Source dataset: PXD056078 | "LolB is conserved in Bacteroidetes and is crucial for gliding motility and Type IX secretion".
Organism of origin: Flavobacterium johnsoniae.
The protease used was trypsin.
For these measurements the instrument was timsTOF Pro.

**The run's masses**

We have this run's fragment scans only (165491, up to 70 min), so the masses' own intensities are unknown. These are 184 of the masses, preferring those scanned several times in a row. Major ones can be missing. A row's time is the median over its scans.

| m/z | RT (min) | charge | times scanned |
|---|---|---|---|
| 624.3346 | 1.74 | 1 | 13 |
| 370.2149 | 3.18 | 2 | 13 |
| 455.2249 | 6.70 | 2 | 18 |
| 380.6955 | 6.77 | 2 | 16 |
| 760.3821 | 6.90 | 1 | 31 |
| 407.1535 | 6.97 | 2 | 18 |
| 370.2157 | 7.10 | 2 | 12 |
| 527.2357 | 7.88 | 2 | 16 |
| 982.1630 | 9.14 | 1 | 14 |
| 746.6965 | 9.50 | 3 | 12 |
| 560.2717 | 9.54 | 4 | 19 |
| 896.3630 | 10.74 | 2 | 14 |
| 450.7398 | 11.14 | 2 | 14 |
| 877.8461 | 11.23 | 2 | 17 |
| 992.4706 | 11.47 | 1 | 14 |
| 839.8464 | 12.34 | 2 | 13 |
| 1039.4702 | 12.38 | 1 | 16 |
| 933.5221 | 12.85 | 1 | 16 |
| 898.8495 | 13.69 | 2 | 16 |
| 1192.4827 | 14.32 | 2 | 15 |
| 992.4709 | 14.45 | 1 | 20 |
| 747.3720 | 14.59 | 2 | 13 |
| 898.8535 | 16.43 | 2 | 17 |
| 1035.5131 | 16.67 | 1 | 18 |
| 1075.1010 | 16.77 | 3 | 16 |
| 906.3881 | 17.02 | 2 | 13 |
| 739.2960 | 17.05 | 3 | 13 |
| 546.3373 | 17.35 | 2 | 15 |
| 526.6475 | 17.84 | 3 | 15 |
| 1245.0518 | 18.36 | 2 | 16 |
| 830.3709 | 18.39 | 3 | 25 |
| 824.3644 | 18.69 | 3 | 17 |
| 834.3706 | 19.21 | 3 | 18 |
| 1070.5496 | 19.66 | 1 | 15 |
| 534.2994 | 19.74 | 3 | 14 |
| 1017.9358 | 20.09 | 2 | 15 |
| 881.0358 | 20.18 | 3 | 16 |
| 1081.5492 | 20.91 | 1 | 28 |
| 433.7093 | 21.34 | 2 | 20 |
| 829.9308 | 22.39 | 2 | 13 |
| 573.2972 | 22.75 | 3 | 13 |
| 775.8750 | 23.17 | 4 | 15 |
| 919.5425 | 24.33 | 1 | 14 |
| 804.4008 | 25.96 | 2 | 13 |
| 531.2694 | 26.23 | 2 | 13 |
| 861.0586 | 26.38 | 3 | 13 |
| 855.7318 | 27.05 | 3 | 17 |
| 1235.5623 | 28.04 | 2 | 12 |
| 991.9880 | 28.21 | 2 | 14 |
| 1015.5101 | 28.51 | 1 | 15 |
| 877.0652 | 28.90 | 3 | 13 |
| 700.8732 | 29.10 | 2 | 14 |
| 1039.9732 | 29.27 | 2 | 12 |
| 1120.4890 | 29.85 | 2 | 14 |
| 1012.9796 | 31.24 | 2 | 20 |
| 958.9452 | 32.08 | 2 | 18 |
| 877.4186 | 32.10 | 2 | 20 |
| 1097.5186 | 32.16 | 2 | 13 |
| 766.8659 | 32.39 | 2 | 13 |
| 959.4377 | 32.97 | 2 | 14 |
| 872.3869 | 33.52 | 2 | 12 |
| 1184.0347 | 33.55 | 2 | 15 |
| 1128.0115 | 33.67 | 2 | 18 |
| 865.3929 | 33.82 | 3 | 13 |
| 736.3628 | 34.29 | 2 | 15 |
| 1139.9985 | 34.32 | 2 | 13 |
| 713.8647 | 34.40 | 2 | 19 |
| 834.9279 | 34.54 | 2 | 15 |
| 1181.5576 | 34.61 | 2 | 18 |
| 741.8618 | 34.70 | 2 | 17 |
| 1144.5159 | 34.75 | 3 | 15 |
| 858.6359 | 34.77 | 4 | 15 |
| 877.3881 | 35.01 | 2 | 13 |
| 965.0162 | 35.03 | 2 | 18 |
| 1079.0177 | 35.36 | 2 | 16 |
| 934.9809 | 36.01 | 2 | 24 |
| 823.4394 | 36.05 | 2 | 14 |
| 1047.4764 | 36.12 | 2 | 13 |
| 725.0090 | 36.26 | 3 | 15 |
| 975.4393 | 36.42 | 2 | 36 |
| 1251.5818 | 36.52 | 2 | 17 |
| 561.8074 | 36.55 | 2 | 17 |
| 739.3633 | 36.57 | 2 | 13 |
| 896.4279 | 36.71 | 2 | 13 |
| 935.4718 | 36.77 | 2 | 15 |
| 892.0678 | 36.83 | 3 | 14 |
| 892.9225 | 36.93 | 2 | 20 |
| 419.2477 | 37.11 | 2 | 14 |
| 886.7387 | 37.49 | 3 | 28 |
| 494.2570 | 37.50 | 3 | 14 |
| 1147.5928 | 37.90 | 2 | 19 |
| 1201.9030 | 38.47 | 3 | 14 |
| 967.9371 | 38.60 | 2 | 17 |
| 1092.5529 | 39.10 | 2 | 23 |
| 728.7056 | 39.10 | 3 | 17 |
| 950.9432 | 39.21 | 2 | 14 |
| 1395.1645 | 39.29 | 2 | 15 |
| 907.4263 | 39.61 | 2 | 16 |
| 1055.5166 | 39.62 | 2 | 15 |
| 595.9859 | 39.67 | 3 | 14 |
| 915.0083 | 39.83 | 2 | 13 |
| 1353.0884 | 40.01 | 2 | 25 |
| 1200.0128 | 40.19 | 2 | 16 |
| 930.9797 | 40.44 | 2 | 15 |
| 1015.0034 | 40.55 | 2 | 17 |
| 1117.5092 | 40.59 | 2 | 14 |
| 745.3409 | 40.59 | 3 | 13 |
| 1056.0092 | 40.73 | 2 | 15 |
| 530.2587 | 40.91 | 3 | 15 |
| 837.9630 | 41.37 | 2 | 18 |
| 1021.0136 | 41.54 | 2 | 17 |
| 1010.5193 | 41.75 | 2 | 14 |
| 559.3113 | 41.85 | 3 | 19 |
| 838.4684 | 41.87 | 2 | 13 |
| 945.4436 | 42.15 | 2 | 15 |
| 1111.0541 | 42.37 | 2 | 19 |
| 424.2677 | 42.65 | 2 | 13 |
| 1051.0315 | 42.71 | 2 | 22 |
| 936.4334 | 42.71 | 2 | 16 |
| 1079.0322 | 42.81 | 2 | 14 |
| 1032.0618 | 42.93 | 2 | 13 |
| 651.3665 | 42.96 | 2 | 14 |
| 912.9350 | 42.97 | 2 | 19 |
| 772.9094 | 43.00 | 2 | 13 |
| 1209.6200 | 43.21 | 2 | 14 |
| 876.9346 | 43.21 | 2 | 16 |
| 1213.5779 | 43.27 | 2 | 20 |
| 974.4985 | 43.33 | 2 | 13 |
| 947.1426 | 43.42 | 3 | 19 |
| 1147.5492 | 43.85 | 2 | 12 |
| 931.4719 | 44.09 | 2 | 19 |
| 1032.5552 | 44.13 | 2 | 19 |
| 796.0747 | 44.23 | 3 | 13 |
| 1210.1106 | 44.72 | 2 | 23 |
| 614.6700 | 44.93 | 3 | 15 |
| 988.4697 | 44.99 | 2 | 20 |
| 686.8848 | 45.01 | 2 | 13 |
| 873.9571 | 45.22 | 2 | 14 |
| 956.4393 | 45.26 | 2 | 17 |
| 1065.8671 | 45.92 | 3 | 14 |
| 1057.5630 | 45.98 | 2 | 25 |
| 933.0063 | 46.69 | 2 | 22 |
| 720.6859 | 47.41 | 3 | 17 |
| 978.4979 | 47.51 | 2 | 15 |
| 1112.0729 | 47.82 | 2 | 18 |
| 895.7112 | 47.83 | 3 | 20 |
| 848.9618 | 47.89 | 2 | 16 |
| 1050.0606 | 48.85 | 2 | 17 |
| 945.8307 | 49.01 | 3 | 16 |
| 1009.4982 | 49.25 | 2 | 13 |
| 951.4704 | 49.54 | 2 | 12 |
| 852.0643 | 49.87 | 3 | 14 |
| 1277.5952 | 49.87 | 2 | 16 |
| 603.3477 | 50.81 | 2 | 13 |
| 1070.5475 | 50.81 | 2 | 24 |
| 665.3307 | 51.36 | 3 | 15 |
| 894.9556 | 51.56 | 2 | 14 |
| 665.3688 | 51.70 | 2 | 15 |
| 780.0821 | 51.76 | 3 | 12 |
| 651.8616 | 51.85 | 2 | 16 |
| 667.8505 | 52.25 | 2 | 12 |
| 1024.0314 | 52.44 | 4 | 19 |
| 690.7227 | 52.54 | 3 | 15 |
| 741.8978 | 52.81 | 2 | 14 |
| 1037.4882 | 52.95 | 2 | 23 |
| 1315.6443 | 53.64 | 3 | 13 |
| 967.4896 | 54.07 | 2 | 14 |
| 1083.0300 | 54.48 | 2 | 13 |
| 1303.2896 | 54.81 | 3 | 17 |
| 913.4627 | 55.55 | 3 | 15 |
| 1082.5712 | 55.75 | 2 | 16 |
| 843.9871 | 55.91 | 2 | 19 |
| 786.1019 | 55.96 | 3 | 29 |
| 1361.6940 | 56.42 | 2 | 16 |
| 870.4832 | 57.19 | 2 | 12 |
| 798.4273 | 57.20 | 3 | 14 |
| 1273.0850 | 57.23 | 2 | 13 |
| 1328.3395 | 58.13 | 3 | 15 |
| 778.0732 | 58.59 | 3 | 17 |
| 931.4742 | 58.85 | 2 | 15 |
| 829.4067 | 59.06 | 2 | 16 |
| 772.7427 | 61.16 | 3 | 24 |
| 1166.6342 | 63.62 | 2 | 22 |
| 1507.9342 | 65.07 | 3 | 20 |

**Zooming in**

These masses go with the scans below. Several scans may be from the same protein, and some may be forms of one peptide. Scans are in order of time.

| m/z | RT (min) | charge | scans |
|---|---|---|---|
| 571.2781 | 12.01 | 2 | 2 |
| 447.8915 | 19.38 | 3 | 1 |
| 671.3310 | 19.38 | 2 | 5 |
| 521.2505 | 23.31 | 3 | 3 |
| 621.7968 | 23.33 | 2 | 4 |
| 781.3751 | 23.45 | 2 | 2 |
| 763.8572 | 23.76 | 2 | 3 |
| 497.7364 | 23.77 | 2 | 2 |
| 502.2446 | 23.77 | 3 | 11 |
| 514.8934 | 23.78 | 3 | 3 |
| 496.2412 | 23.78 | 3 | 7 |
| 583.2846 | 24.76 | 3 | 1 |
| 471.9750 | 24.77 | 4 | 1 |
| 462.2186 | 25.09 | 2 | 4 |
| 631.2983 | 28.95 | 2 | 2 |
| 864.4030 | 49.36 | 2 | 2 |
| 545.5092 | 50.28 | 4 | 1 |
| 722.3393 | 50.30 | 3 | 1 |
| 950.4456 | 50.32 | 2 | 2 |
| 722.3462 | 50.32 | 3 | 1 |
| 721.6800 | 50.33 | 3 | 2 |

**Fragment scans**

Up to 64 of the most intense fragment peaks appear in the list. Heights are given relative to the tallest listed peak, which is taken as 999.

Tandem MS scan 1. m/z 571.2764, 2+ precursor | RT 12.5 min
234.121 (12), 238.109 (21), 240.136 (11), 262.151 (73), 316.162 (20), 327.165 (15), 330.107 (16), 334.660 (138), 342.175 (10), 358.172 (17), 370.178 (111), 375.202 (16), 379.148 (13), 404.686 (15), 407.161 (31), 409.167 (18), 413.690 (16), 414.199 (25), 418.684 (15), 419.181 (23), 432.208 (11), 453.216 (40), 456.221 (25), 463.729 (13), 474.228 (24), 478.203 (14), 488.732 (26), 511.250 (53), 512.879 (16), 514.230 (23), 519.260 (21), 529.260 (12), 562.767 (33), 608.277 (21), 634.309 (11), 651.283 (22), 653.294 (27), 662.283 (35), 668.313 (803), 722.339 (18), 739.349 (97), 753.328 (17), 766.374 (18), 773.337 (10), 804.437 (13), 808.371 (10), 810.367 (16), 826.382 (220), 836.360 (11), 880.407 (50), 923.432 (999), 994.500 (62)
Interpretation: FAPSAPGHDSR
Match probability: 99%
Peak assignments:
y2: 262.15
b3: 316.16
APSA internal: 327.17
y6++: 334.66
y7++: 370.18
y8-H2O++: 404.69
y8++: 413.69
y9-H2O++: 453.22
b5-H2O: 456.22
b5: 474.23
y10-H2O++: 488.73
y4: 514.23
parent-NH3++: 562.77
y6-NH3: 651.28
y6: 668.31
y7: 739.35
y8-H2O: 808.37
y8: 826.38
b9: 880.41
y9: 923.43

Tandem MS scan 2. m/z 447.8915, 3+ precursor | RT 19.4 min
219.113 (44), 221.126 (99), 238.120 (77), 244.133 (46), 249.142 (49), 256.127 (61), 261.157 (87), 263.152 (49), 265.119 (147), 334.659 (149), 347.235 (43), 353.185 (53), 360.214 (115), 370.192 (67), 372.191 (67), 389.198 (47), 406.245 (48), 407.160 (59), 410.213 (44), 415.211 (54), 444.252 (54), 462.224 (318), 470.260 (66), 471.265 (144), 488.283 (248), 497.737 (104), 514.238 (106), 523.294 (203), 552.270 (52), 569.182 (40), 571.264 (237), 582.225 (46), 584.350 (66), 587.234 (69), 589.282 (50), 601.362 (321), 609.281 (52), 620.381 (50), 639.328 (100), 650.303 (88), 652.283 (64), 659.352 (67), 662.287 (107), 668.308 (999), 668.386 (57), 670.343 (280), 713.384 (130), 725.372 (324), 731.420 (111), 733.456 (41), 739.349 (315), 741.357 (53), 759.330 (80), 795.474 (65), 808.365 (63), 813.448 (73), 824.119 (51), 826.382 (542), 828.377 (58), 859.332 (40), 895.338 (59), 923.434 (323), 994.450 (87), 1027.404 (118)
Relative to scan 1, the neutral mass is about 200.11 Da heavier. Recurring here: scan 1's y4, y6, y6++, y7, y8 and y9.
Interpretation: VTFAPSAPGHDSR
Match probability: 99%
Peak assignments:
FA internal: 219.11
APS-H2O internal: 238.12
APS internal: 256.13
y6++: 334.66
PSAP internal: 353.19
y9++: 462.22
y10++: 497.74
y4: 514.24
y5: 571.26
y6-H2O: 650.30
y6: 668.31
y7: 739.35
y8-H2O: 808.37
y8: 826.38
y9: 923.43

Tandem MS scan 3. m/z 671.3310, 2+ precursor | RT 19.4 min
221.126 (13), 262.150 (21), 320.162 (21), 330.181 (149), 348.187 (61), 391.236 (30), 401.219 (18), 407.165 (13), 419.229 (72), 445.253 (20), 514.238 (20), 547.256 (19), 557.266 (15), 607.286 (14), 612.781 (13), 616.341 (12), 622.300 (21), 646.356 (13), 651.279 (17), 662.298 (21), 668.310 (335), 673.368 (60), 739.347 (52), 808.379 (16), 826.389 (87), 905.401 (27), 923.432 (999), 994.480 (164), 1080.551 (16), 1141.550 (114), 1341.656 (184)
The same neutral mass as scan 2, in a different charge state and at about the same time. Recurring here: that scan's y4, y6, y7, y8 and y9.
Interpretation: VTFAPSAPGHDSR
Match probability: 99%
Peak assignments:
y2: 262.15
TFA internal: 320.16
b3-H2O: 330.18
b3: 348.19
a4: 391.24
b4-H2O: 401.22
PGHD internal: 407.17
b4: 419.23
y4: 514.24
y12-H2O++: 612.78
y6-NH3: 651.28
y6: 668.31
y7: 739.35
y8-H2O: 808.38
y8: 826.39
y9: 923.43
y10: 994.48
y11: 1141.55
parent: 1341.66

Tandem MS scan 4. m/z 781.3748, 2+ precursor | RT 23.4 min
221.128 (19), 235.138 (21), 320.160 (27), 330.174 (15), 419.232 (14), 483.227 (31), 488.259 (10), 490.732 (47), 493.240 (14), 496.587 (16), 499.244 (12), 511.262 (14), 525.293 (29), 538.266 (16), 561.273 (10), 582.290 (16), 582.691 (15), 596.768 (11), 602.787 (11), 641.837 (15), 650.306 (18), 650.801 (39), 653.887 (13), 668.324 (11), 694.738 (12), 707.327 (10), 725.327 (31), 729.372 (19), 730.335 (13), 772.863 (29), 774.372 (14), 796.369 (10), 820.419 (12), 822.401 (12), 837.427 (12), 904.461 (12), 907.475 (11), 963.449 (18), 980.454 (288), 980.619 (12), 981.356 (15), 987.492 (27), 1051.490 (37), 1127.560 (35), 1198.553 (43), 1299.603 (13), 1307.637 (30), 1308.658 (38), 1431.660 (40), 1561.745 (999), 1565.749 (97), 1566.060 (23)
Interpretation: YVTFAPSAPGH(+57.02)DSR
Match probability: 65%
Peak assignments:
TFA internal: 320.16
y9++: 490.73
b4-H2O: 493.24
b4: 511.26
b5: 582.29
y12++: 650.31
b12++: 650.80
y6-H2O: 707.33
y6: 725.33
parent-NH3++: 772.86
y7: 796.37
b8: 837.43
y9: 980.45
y10: 1051.49
y11: 1198.55
y12: 1299.60
parent: 1561.75

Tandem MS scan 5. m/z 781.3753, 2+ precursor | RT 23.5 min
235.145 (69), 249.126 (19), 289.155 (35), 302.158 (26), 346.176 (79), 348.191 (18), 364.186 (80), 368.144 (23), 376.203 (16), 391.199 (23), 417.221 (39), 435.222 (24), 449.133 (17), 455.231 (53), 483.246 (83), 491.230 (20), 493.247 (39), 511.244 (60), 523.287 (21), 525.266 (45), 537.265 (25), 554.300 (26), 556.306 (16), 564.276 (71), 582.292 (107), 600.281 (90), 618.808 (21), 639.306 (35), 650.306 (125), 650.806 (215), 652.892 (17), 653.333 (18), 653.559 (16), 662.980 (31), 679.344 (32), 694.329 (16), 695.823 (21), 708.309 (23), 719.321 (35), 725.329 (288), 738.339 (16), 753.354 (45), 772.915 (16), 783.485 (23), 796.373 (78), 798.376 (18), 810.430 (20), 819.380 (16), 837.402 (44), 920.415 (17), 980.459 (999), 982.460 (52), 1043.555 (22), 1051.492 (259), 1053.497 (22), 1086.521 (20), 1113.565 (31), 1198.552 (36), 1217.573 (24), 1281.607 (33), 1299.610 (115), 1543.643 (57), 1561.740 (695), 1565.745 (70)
Interpretation: YVTFAPSAPGH(+57.02)DSR
Match probability: 65%
Peak assignments:
a2: 235.15
b3-H2O: 346.18
VTF internal: 348.19
b3: 364.19
b4-H2O: 493.25
a5: 554.30
b5-H2O: 564.28
b5: 582.29
y12++: 650.31
b12++: 650.81
b6: 679.34
b13++: 694.33
y6-NH3: 708.31
y6: 725.33
y7: 796.37
b8: 837.40
y9: 980.46
y10: 1051.49
y11: 1198.55
y12-H2O: 1281.61
y12: 1299.61
parent: 1561.74

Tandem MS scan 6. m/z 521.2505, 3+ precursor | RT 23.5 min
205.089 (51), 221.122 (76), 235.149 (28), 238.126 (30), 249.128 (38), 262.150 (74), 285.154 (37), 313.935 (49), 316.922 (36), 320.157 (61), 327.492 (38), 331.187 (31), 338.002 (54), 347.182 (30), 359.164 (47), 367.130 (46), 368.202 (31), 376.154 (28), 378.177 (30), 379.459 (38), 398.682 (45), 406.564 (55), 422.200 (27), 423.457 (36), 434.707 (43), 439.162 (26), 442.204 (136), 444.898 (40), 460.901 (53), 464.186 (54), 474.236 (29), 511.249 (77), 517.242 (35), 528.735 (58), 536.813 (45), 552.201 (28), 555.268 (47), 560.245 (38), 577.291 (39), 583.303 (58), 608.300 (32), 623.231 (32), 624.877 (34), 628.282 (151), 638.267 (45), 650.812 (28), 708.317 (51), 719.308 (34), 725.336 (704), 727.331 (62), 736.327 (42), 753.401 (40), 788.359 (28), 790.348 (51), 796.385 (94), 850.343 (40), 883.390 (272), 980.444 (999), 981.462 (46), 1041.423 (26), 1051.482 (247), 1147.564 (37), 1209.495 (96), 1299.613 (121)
Interpretation: YVTFAPSAPGH(+57.02)DSR
Match probability: 70%
Peak assignments:
y2: 262.15
TFA internal: 320.16
y3-H2O: 359.16
y7++: 398.68
y8++: 442.20
PGH(+57.02)D internal: 464.19
b4: 511.25
y10-H2O++: 517.24
y5: 628.28
b12++: 650.81
y6-NH3: 708.32
y6: 725.34
y7: 796.39
y8: 883.39
y9: 980.44
y10: 1051.48
y12: 1299.61

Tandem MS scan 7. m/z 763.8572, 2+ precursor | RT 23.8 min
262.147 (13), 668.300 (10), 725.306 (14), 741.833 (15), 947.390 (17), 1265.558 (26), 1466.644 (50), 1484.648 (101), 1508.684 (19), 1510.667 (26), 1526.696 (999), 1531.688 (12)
Interpretation: unidentified

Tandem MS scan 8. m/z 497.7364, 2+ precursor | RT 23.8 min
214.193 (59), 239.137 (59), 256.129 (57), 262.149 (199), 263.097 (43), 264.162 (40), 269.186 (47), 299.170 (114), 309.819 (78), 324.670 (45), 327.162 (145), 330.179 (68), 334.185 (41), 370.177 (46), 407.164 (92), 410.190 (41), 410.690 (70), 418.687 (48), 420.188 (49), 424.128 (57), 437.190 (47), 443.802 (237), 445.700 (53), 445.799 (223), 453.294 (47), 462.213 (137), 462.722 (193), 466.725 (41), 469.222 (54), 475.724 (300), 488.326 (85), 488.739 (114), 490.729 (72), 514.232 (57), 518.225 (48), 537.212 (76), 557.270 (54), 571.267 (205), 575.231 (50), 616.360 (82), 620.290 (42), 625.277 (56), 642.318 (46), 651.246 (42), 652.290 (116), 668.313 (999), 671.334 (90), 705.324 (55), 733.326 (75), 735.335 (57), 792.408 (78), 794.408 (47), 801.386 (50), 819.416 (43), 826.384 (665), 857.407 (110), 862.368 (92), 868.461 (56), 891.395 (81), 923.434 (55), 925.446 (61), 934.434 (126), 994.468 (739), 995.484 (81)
Against scan 1, this peptide measures about 147.08 Da lighter. The peaks in common include that scan's y2, y4, y6, y7++, y8 and y9. Shifted by that mass: that scan's b9 to 733.33 (b8 here).
Interpretation: APSAPGHDSR
Match probability: 99%
Peak assignments:
b3: 256.13
y2: 262.15
a4: 299.17
b4: 327.16
y7++: 370.18
PGHD internal: 407.16
b9++: 410.69
y9++: 462.21
parent-H2O++: 488.74
y4: 514.23
y5: 571.27
y6: 668.31
b8: 733.33
y8: 826.38
y9: 923.43
parent: 994.47

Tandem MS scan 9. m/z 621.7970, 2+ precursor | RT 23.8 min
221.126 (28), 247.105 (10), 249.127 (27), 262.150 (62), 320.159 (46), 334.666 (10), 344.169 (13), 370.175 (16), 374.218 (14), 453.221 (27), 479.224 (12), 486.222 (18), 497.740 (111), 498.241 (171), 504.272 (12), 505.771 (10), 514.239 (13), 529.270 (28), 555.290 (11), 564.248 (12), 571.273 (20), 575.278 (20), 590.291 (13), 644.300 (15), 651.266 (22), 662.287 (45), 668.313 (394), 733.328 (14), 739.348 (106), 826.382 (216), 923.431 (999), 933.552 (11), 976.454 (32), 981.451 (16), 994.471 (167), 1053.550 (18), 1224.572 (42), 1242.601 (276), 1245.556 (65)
Compared with scan 3, this peptide measures about 99.07 Da lighter. Recurring here: scan 3's y2, y4, y6, y7, y8, y9 and y10. Moved by the same mass: that scan's b4 to 320.16 (b3 here).
Interpretation: TFAPSAPGHDSR
Match probability: 99%
Peak assignments:
a2: 221.13
b2: 249.13
y2: 262.15
b3: 320.16
y7++: 370.18
y9-H2O++: 453.22
y10++: 497.74
y4: 514.24
y11++: 571.27
b6: 575.28
y6: 668.31
y7: 739.35
y8: 826.38
y9: 923.43
y10-H2O: 976.45
b10: 981.45
y10: 994.47

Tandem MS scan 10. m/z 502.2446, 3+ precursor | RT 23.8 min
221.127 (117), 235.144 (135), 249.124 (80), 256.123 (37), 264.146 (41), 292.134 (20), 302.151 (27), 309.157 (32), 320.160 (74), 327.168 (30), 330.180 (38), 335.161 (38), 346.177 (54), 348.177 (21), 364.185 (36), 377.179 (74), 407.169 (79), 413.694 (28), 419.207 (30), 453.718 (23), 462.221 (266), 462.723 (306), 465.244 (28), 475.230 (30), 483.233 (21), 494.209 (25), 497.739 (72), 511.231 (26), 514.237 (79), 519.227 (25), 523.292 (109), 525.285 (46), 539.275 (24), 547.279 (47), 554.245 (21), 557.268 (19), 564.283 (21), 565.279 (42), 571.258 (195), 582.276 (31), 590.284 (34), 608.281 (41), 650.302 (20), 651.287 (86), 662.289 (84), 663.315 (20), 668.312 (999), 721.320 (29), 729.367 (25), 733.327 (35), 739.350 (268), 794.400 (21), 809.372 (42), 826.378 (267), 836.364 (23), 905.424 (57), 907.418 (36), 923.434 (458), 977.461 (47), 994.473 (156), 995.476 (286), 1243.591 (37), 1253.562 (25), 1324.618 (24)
Compared with scan 2, this peptide measures about 163.06 Da heavier. The peaks in common include scan 2's y4, y5, y6, y7, y8, y9, y9++ and y10++.
Interpretation: YVTFAPSAPGHDSR
Match probability: 99%
Peak assignments:
TF-CO internal: 221.13
a2: 235.14
TF internal: 249.12
TFA-H2O internal: 302.15
TFA internal: 320.16
APSA internal: 327.17
b3-H2O: 346.18
b3: 364.19
y3: 377.18
PGHD internal: 407.17
y8++: 413.69
y9++: 462.22
y9++ isotope: 462.72
y10++: 497.74
y4: 514.24
b5-H2O: 564.28
y5: 571.26
y6-H2O: 650.30
y6-NH3: 651.29
y6: 668.31
y7: 739.35
y8: 826.38
y9-H2O: 905.42
y9: 923.43
y10: 994.47
y13-NH3: 1324.62

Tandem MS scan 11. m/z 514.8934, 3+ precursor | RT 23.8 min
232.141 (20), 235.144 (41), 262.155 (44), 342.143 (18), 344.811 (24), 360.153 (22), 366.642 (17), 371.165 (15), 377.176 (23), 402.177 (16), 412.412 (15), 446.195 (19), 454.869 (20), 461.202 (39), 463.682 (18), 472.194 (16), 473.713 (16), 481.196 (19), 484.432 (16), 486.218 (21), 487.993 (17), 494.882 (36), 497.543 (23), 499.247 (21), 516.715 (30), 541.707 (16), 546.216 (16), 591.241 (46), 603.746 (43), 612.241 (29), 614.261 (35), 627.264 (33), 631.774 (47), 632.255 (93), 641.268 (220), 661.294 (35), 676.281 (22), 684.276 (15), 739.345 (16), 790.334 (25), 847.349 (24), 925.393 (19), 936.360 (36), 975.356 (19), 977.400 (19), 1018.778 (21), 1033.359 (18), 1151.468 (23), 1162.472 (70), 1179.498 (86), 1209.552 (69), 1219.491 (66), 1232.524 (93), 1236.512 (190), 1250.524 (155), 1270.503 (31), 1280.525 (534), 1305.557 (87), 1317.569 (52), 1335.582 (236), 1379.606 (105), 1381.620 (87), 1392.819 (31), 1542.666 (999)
Interpretation: no reliable match

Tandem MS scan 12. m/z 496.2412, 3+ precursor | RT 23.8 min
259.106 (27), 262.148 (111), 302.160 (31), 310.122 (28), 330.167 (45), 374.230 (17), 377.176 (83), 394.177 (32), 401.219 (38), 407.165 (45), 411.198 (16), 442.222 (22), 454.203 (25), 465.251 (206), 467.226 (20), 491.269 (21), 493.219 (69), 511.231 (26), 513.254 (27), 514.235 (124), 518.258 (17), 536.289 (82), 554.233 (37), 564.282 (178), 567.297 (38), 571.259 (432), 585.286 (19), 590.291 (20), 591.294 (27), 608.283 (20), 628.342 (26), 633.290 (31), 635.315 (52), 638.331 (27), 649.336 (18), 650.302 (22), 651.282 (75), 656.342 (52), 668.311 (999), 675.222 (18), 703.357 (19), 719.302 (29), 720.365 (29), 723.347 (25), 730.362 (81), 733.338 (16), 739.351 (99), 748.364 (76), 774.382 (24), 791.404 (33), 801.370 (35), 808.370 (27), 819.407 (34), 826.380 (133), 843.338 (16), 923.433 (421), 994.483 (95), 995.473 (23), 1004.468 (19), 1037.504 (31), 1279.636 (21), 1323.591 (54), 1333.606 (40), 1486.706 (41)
Against scan 10, the neutral mass is about 18.01 Da lighter. The peaks in common include that scan's y3, y4, y5, y6, y7, y8, y9 and y10.
Interpretation: YVT(-18.01)FAPSAPGHDSR
Match probability: 85%
Peak assignments:
y2: 262.15
y3: 377.18
VT(-18.01)FA internal: 401.22
PGHD internal: 407.17
y4: 514.24
a5: 536.29
y5-NH3: 554.23
b5: 564.28
y5: 571.26
y6-H2O: 650.30
y6-NH3: 651.28
y6: 668.31
b7-H2O: 730.36
y7: 739.35
b7: 748.36
a8: 791.40
y8-H2O: 808.37
b8: 819.41
y8: 826.38
y9: 923.43
y10: 994.48
parent: 1486.71

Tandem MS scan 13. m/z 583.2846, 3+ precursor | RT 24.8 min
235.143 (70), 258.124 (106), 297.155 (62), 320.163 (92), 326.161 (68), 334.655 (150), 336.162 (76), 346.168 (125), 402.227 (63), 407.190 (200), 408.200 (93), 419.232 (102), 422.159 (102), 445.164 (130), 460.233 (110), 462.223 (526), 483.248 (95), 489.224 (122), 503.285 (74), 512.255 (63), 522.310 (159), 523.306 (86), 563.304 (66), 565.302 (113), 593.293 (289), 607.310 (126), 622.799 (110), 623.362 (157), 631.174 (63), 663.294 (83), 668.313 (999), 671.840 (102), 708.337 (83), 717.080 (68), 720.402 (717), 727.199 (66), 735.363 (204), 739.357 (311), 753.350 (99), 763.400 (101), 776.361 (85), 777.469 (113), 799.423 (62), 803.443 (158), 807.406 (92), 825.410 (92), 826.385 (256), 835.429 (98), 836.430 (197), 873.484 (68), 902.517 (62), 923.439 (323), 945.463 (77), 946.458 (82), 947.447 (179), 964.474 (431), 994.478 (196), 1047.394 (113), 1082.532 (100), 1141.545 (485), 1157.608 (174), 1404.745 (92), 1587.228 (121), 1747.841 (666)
Compared with scan 10, this peptide measures about 243.12 Da heavier. Recurring here: scan 10's y6, y7, y8, y9, y9++ and y10. Shifted by that mass: that scan's b3 to 607.31 (b5 here).
Interpretation: DKYVTFAPSAPGHDSR
Match probability: 90%
Peak assignments:
TFA internal: 320.16
y6++: 334.66
b3: 407.19
VTFA internal: 419.23
y9++: 462.22
y10-NH3++: 489.22
b5: 607.31
y6: 668.31
y7: 739.36
b7-H2O: 807.41
b7: 825.41
y8: 826.39
y9: 923.44
y10: 994.48
y11: 1141.55
parent: 1747.84

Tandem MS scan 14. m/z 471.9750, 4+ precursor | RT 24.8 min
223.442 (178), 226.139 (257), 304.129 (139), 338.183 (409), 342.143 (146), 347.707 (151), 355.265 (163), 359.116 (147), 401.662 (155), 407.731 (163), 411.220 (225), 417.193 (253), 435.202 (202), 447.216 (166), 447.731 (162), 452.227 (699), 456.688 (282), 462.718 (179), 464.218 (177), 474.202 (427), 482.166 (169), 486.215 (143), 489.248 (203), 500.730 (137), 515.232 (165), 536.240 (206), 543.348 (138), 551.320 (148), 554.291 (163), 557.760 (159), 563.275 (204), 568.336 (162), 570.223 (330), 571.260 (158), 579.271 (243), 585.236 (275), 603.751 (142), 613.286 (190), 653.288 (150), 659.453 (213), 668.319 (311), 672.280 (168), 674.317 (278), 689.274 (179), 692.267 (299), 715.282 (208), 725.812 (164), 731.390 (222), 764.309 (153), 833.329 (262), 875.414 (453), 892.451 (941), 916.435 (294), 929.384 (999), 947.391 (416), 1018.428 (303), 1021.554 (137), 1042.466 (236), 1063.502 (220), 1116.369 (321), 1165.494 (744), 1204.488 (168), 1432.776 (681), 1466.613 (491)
Interpretation: none found

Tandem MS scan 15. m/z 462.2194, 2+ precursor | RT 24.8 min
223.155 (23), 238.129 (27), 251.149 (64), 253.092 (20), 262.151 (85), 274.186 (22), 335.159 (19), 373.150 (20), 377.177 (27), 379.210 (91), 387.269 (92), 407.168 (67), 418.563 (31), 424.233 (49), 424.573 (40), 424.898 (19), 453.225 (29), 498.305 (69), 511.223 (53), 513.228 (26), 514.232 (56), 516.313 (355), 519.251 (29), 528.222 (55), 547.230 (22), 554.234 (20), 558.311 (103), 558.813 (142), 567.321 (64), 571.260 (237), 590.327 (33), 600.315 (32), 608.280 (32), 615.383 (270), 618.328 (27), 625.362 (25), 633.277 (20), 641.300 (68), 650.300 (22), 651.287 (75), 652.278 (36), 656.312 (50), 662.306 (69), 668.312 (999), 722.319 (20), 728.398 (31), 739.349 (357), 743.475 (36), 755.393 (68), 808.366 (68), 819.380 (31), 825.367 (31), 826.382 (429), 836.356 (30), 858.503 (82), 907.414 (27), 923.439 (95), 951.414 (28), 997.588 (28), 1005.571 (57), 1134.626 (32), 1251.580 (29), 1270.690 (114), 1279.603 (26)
Relative to scan 8, the neutral mass is about 71.03 Da lighter. The peaks in common include scan 8's y2, y4, y5, y6 and y8.
Interpretation: PSAPGHDSR
Match probability: 99%
Peak assignments:
HD internal: 253.09
y2: 262.15
y3: 377.18
PGHD internal: 407.17
y4: 514.23
y5-NH3: 554.23
y5: 571.26
y6-H2O: 650.30
y6-NH3: 651.29
y6: 668.31
y7-NH3: 722.32
y7: 739.35
y8-H2O: 808.37
y8: 826.38
parent: 923.44

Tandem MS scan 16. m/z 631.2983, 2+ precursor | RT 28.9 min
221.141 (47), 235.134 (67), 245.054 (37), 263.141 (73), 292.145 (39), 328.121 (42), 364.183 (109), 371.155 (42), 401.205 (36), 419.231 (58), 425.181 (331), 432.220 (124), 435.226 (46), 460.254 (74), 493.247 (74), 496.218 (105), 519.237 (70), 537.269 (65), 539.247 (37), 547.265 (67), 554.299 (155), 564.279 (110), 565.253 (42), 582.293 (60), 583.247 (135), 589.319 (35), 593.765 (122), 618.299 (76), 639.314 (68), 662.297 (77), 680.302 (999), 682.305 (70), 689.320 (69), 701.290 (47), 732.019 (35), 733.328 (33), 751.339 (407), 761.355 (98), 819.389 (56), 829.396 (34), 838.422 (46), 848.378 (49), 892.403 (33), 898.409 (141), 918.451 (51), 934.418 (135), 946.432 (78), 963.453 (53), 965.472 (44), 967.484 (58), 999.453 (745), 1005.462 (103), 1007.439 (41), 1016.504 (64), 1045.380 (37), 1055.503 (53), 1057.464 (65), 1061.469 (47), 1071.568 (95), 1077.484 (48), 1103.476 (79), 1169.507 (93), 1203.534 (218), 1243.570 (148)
Compared with scan 10, this peptide measures about 243.13 Da lighter. Shared peaks include scan 10's b3. Shifted by that mass: scan 10's y5 to 328.12 (y3 here), y6 to 425.18 (y4 here), y7 to 496.22 (y5 here), y8 to 583.25 (y6 here), y9 to 680.30 (y7 here).
Interpretation: YVTFAPSAPGHD
Match probability: 99%
Peak assignments:
b2: 263.14
y3: 328.12
b3: 364.18
VTFA internal: 419.23
y4: 425.18
b4-H2O: 493.25
y5: 496.22
PSAPGH internal: 547.27
a5: 554.30
b5-H2O: 564.28
b5: 582.29
y6: 583.25
y7-H2O: 662.30
y7: 680.30
y8-H2O: 733.33
y8: 751.34
y9: 898.41
y10: 999.45

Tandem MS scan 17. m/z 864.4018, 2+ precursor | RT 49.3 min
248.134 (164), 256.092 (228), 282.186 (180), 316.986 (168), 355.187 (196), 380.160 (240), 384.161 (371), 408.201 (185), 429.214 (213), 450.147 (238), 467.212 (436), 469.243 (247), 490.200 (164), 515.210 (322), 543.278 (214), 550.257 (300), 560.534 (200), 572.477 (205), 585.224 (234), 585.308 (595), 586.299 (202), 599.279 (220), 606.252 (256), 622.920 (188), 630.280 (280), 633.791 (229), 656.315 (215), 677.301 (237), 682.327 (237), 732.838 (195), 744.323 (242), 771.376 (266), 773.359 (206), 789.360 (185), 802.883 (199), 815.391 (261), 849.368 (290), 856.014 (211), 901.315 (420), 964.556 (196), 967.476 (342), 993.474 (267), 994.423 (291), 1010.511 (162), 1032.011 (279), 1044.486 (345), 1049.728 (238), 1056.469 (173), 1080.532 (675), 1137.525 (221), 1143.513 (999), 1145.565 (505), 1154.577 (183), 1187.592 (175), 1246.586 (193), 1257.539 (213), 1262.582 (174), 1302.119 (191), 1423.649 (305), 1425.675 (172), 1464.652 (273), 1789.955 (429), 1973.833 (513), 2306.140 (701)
Interpretation: GNVVTNPGDLMYYGID
Match probability: 70%
Peak assignments:
y4: 467.21
b6: 585.31
y5: 630.28
PGDLMY internal: 677.30
b10: 967.48
b11-H2O: 1080.53
y10: 1143.51
y11: 1257.54
b14-NH3: 1464.65

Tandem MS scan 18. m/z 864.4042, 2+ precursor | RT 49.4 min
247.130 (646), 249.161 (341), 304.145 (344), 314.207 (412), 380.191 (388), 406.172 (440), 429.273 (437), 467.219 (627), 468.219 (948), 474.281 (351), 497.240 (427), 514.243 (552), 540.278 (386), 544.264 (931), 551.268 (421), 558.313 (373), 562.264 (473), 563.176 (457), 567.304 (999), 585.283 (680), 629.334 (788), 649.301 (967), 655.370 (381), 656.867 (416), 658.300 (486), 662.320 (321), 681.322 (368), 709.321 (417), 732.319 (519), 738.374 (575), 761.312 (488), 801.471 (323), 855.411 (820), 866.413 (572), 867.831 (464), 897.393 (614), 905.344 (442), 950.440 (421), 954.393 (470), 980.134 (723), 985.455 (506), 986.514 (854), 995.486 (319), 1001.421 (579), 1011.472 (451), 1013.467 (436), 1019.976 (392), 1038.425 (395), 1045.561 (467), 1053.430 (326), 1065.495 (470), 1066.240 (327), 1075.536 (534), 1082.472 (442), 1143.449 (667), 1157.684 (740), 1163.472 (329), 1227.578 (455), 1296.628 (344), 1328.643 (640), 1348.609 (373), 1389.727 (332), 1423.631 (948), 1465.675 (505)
Interpretation: GNVVTNPGDLMYYGID
Match probability: 50%
Peak assignments:
y2: 247.13
y3: 304.15
y4: 467.22
y6: 761.31
parent-H2O++: 855.41
b10-NH3: 950.44

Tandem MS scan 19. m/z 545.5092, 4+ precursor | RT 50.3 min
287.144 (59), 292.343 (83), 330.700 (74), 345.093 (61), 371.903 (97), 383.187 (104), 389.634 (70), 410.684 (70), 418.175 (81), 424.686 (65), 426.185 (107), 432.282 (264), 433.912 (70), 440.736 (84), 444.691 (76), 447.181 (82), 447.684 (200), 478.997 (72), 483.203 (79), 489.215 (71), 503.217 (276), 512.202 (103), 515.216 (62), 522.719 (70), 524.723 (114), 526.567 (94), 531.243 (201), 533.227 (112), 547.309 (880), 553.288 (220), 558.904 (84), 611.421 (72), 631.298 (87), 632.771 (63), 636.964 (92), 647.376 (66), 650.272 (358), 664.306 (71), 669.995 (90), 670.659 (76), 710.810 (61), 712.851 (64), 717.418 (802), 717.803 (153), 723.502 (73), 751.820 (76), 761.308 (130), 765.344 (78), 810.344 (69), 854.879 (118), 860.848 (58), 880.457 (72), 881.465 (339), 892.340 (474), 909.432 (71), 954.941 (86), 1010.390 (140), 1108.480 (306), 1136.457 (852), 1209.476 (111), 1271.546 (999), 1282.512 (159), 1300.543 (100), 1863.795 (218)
Interpretation: GNVVTNPGDLMYYGIDATIK, carrying a calcium ion in place of two protons (+37.947 Da) at an undetermined site
Match probability: 40%
Peak assignments:
y6++: 330.70
y4: 432.28
y8++: 440.74
y5: 547.31
y7: 717.42
y15++: 854.88
b9: 892.34
y17++: 954.94
a11: 1108.48
b11: 1136.46
b12-NH3: 1282.51

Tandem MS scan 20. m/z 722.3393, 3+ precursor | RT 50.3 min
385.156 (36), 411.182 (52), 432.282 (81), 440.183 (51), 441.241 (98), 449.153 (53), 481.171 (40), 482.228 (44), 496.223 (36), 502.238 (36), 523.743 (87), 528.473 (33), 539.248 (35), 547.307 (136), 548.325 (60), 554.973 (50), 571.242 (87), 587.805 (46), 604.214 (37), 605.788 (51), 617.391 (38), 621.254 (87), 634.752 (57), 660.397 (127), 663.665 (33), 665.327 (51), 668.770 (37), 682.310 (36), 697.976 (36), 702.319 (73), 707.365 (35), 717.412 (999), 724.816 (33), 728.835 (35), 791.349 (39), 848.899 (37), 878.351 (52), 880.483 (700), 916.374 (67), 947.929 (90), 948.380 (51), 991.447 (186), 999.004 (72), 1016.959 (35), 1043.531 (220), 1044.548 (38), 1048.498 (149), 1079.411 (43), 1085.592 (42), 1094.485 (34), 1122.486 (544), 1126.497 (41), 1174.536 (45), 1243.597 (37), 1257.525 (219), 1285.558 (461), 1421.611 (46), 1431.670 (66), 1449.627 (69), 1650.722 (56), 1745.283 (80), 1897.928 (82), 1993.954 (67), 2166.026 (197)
Interpretation: GNVVTNPGDLMYYGIDATIK plus an aluminium ion in place of three protons (+23.958 Da), site not determined
Match probability: 90%
Peak assignments:
y4: 432.28
y5: 547.31
y10++: 587.81
y6: 660.40
b7-NH3: 665.33
y7: 717.41
b9: 878.35
y8: 880.48
y17++: 947.93
b10: 991.45
y9: 1043.53
a11: 1094.49
b11: 1122.49
b12: 1285.56
y18: 1993.95

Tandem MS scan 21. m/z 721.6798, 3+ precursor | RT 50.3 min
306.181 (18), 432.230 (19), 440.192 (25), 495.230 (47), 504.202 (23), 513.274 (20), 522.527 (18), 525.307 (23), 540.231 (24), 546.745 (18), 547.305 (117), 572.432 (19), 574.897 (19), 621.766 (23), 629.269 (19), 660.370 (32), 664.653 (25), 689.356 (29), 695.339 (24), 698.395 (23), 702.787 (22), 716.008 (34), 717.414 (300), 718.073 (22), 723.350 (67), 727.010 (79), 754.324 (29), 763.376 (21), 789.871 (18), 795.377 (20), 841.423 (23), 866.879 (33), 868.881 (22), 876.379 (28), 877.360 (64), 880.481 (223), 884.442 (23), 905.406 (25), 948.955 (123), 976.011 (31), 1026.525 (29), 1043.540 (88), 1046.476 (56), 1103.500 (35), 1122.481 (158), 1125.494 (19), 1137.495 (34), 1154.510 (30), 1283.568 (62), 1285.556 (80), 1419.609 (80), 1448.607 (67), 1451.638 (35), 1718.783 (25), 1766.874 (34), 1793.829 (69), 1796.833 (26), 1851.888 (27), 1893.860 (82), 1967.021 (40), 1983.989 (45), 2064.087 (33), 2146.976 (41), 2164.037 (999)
Interpretation: GNVVTNPGDLMYYGIDATIK + a sodium ion in place of a proton (+21.982 Da) (site open)
Match probability: 40%
Peak assignments:
y8-NH3++: 432.23
y9-H2O++: 513.27
y5: 547.31
parent-NH3+++: 716.01
y7: 717.41
y14++: 789.87
b9: 876.38
y8: 880.48
y9-NH3: 1026.53
y9: 1043.54
b12: 1283.57
y16: 1793.83

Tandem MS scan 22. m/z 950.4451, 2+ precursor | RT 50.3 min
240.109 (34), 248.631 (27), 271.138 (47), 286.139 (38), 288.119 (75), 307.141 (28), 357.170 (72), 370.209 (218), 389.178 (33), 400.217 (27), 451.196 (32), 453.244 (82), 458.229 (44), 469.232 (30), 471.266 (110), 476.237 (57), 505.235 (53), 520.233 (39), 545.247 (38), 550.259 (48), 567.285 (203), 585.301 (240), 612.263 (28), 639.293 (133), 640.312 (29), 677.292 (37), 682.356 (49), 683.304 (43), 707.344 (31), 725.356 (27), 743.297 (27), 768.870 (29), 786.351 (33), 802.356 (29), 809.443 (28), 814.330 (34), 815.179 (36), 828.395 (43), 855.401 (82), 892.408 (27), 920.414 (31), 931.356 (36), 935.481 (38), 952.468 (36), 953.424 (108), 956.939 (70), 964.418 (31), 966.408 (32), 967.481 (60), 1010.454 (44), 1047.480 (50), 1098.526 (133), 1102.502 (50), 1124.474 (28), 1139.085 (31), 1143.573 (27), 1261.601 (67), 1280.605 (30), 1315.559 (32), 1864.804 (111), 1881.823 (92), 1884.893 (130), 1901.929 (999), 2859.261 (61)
Interpretation: GNVVTNPGDLMYYGIDAT
Match probability: 90%
Peak assignments:
b3: 271.14
GDL internal: 286.14
y3-H2O: 288.12
b4: 370.21
b5-H2O: 453.24
y5-H2O: 458.23
y5: 476.24
b6-H2O: 567.29
b6: 585.30
y6: 639.29
b7: 682.36
y7: 802.36
b10: 967.48
b11: 1098.53
b12: 1261.60

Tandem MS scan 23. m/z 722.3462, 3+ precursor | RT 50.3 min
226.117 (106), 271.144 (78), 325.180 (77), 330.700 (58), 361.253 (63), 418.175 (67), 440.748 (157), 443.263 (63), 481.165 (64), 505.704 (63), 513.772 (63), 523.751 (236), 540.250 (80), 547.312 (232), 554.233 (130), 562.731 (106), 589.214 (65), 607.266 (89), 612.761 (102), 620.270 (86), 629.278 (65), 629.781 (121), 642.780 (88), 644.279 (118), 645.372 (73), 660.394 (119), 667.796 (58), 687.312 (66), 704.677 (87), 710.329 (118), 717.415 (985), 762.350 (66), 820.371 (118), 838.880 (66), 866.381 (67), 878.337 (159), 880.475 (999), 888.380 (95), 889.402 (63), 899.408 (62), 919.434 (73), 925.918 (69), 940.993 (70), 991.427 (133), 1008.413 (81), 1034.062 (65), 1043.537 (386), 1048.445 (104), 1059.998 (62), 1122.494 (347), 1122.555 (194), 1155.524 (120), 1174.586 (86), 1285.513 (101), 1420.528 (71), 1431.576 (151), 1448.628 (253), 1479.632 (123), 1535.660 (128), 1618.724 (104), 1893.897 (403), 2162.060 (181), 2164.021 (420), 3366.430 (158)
Interpretation: GNVVTNPGDLMYYGIDATIK plus an aluminium ion in place of three protons (+23.958 Da), site not determined
Match probability: 40%
Peak assignments:
b3: 271.14
y6++: 330.70
y8++: 440.75
y5: 547.31
y6: 660.39
y7: 717.42
y15-H2O++: 838.88
y8: 880.48
y16-H2O++: 889.40
b10: 991.43
y9: 1043.54
b11: 1122.49
y10: 1174.59
b13-NH3: 1431.58
b13: 1448.63
b15: 1618.72

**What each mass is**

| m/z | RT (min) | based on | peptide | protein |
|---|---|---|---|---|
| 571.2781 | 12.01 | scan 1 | FAPSAPGHDSR | OmpA/MotB domain protein (A5FM39) |
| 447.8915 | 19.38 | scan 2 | VTFAPSAPGHDSR | OmpA/MotB domain protein (A5FM39) |
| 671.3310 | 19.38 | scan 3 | VTFAPSAPGHDSR | OmpA/MotB domain protein (A5FM39) |
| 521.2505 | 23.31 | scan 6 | YVTFAPSAPGH(+57.02)DSR (uncertain) | OmpA/MotB domain protein (A5FM39), if the peptide is right |
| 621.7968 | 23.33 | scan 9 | TFAPSAPGHDSR | OmpA/MotB domain protein (A5FM39) |
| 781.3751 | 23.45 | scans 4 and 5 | YVTFAPSAPGH(+57.02)DSR (uncertain) | OmpA/MotB domain protein (A5FM39), if the peptide is right |
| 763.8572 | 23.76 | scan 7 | unlabelled | - |
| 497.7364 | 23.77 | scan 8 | APSAPGHDSR | OmpA/MotB domain protein (A5FM39) |
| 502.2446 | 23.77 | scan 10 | YVTFAPSAPGHDSR | OmpA/MotB domain protein (A5FM39) |
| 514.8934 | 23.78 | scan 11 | unlabelled | - |
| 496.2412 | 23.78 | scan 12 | YVT(-18.01)FAPSAPGHDSR | OmpA/MotB domain protein (A5FM39) |
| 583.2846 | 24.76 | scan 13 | DKYVTFAPSAPGHDSR | OmpA/MotB domain protein (A5FM39) |
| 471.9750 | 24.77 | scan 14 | unlabelled | - |
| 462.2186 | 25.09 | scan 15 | PSAPGHDSR | OmpA/MotB domain protein (A5FM39) |
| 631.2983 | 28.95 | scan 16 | YVTFAPSAPGHD | OmpA/MotB domain protein (A5FM39) |
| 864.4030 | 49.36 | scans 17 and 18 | GNVVTNPGDLMYYGID (uncertain) | OmpA/MotB domain protein (A5FM39), if the peptide is right |
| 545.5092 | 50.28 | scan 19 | GNVVTNPGDLMYYGIDATIK with a calcium ion in place of two protons (+37.947 Da) (unlocalised) (only a guess) | OmpA/MotB domain protein (A5FM39), if the peptide is right |
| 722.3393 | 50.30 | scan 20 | GNVVTNPGDLMYYGIDATIK + an aluminium ion in place of three protons (+23.958 Da) (site open) | OmpA/MotB domain protein (A5FM39) |
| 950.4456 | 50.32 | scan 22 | GNVVTNPGDLMYYGIDAT | OmpA/MotB domain protein (A5FM39) |
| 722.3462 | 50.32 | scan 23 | GNVVTNPGDLMYYGIDATIK with an aluminium ion in place of three protons (+23.958 Da) (unlocalised) (only a guess) | OmpA/MotB domain protein (A5FM39), if the peptide is right |
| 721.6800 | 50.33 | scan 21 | GNVVTNPGDLMYYGIDATIK with a sodium ion in place of a proton (+21.982 Da); the site is not settled (only a guess) | OmpA/MotB domain protein (A5FM39), if the peptide is right |

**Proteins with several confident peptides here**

- Scans 1, 2, 3, 8, 9, 10, 12, 13, 15, 16, 20 and 22: 10 peptides of OmpA/MotB domain protein (Fjoh_0697, A5FM39). These scans cover residues 95-130 of its 487 residues. Scans 4, 5, 6, 17, 18, 19, 21 and 23 may belong here too.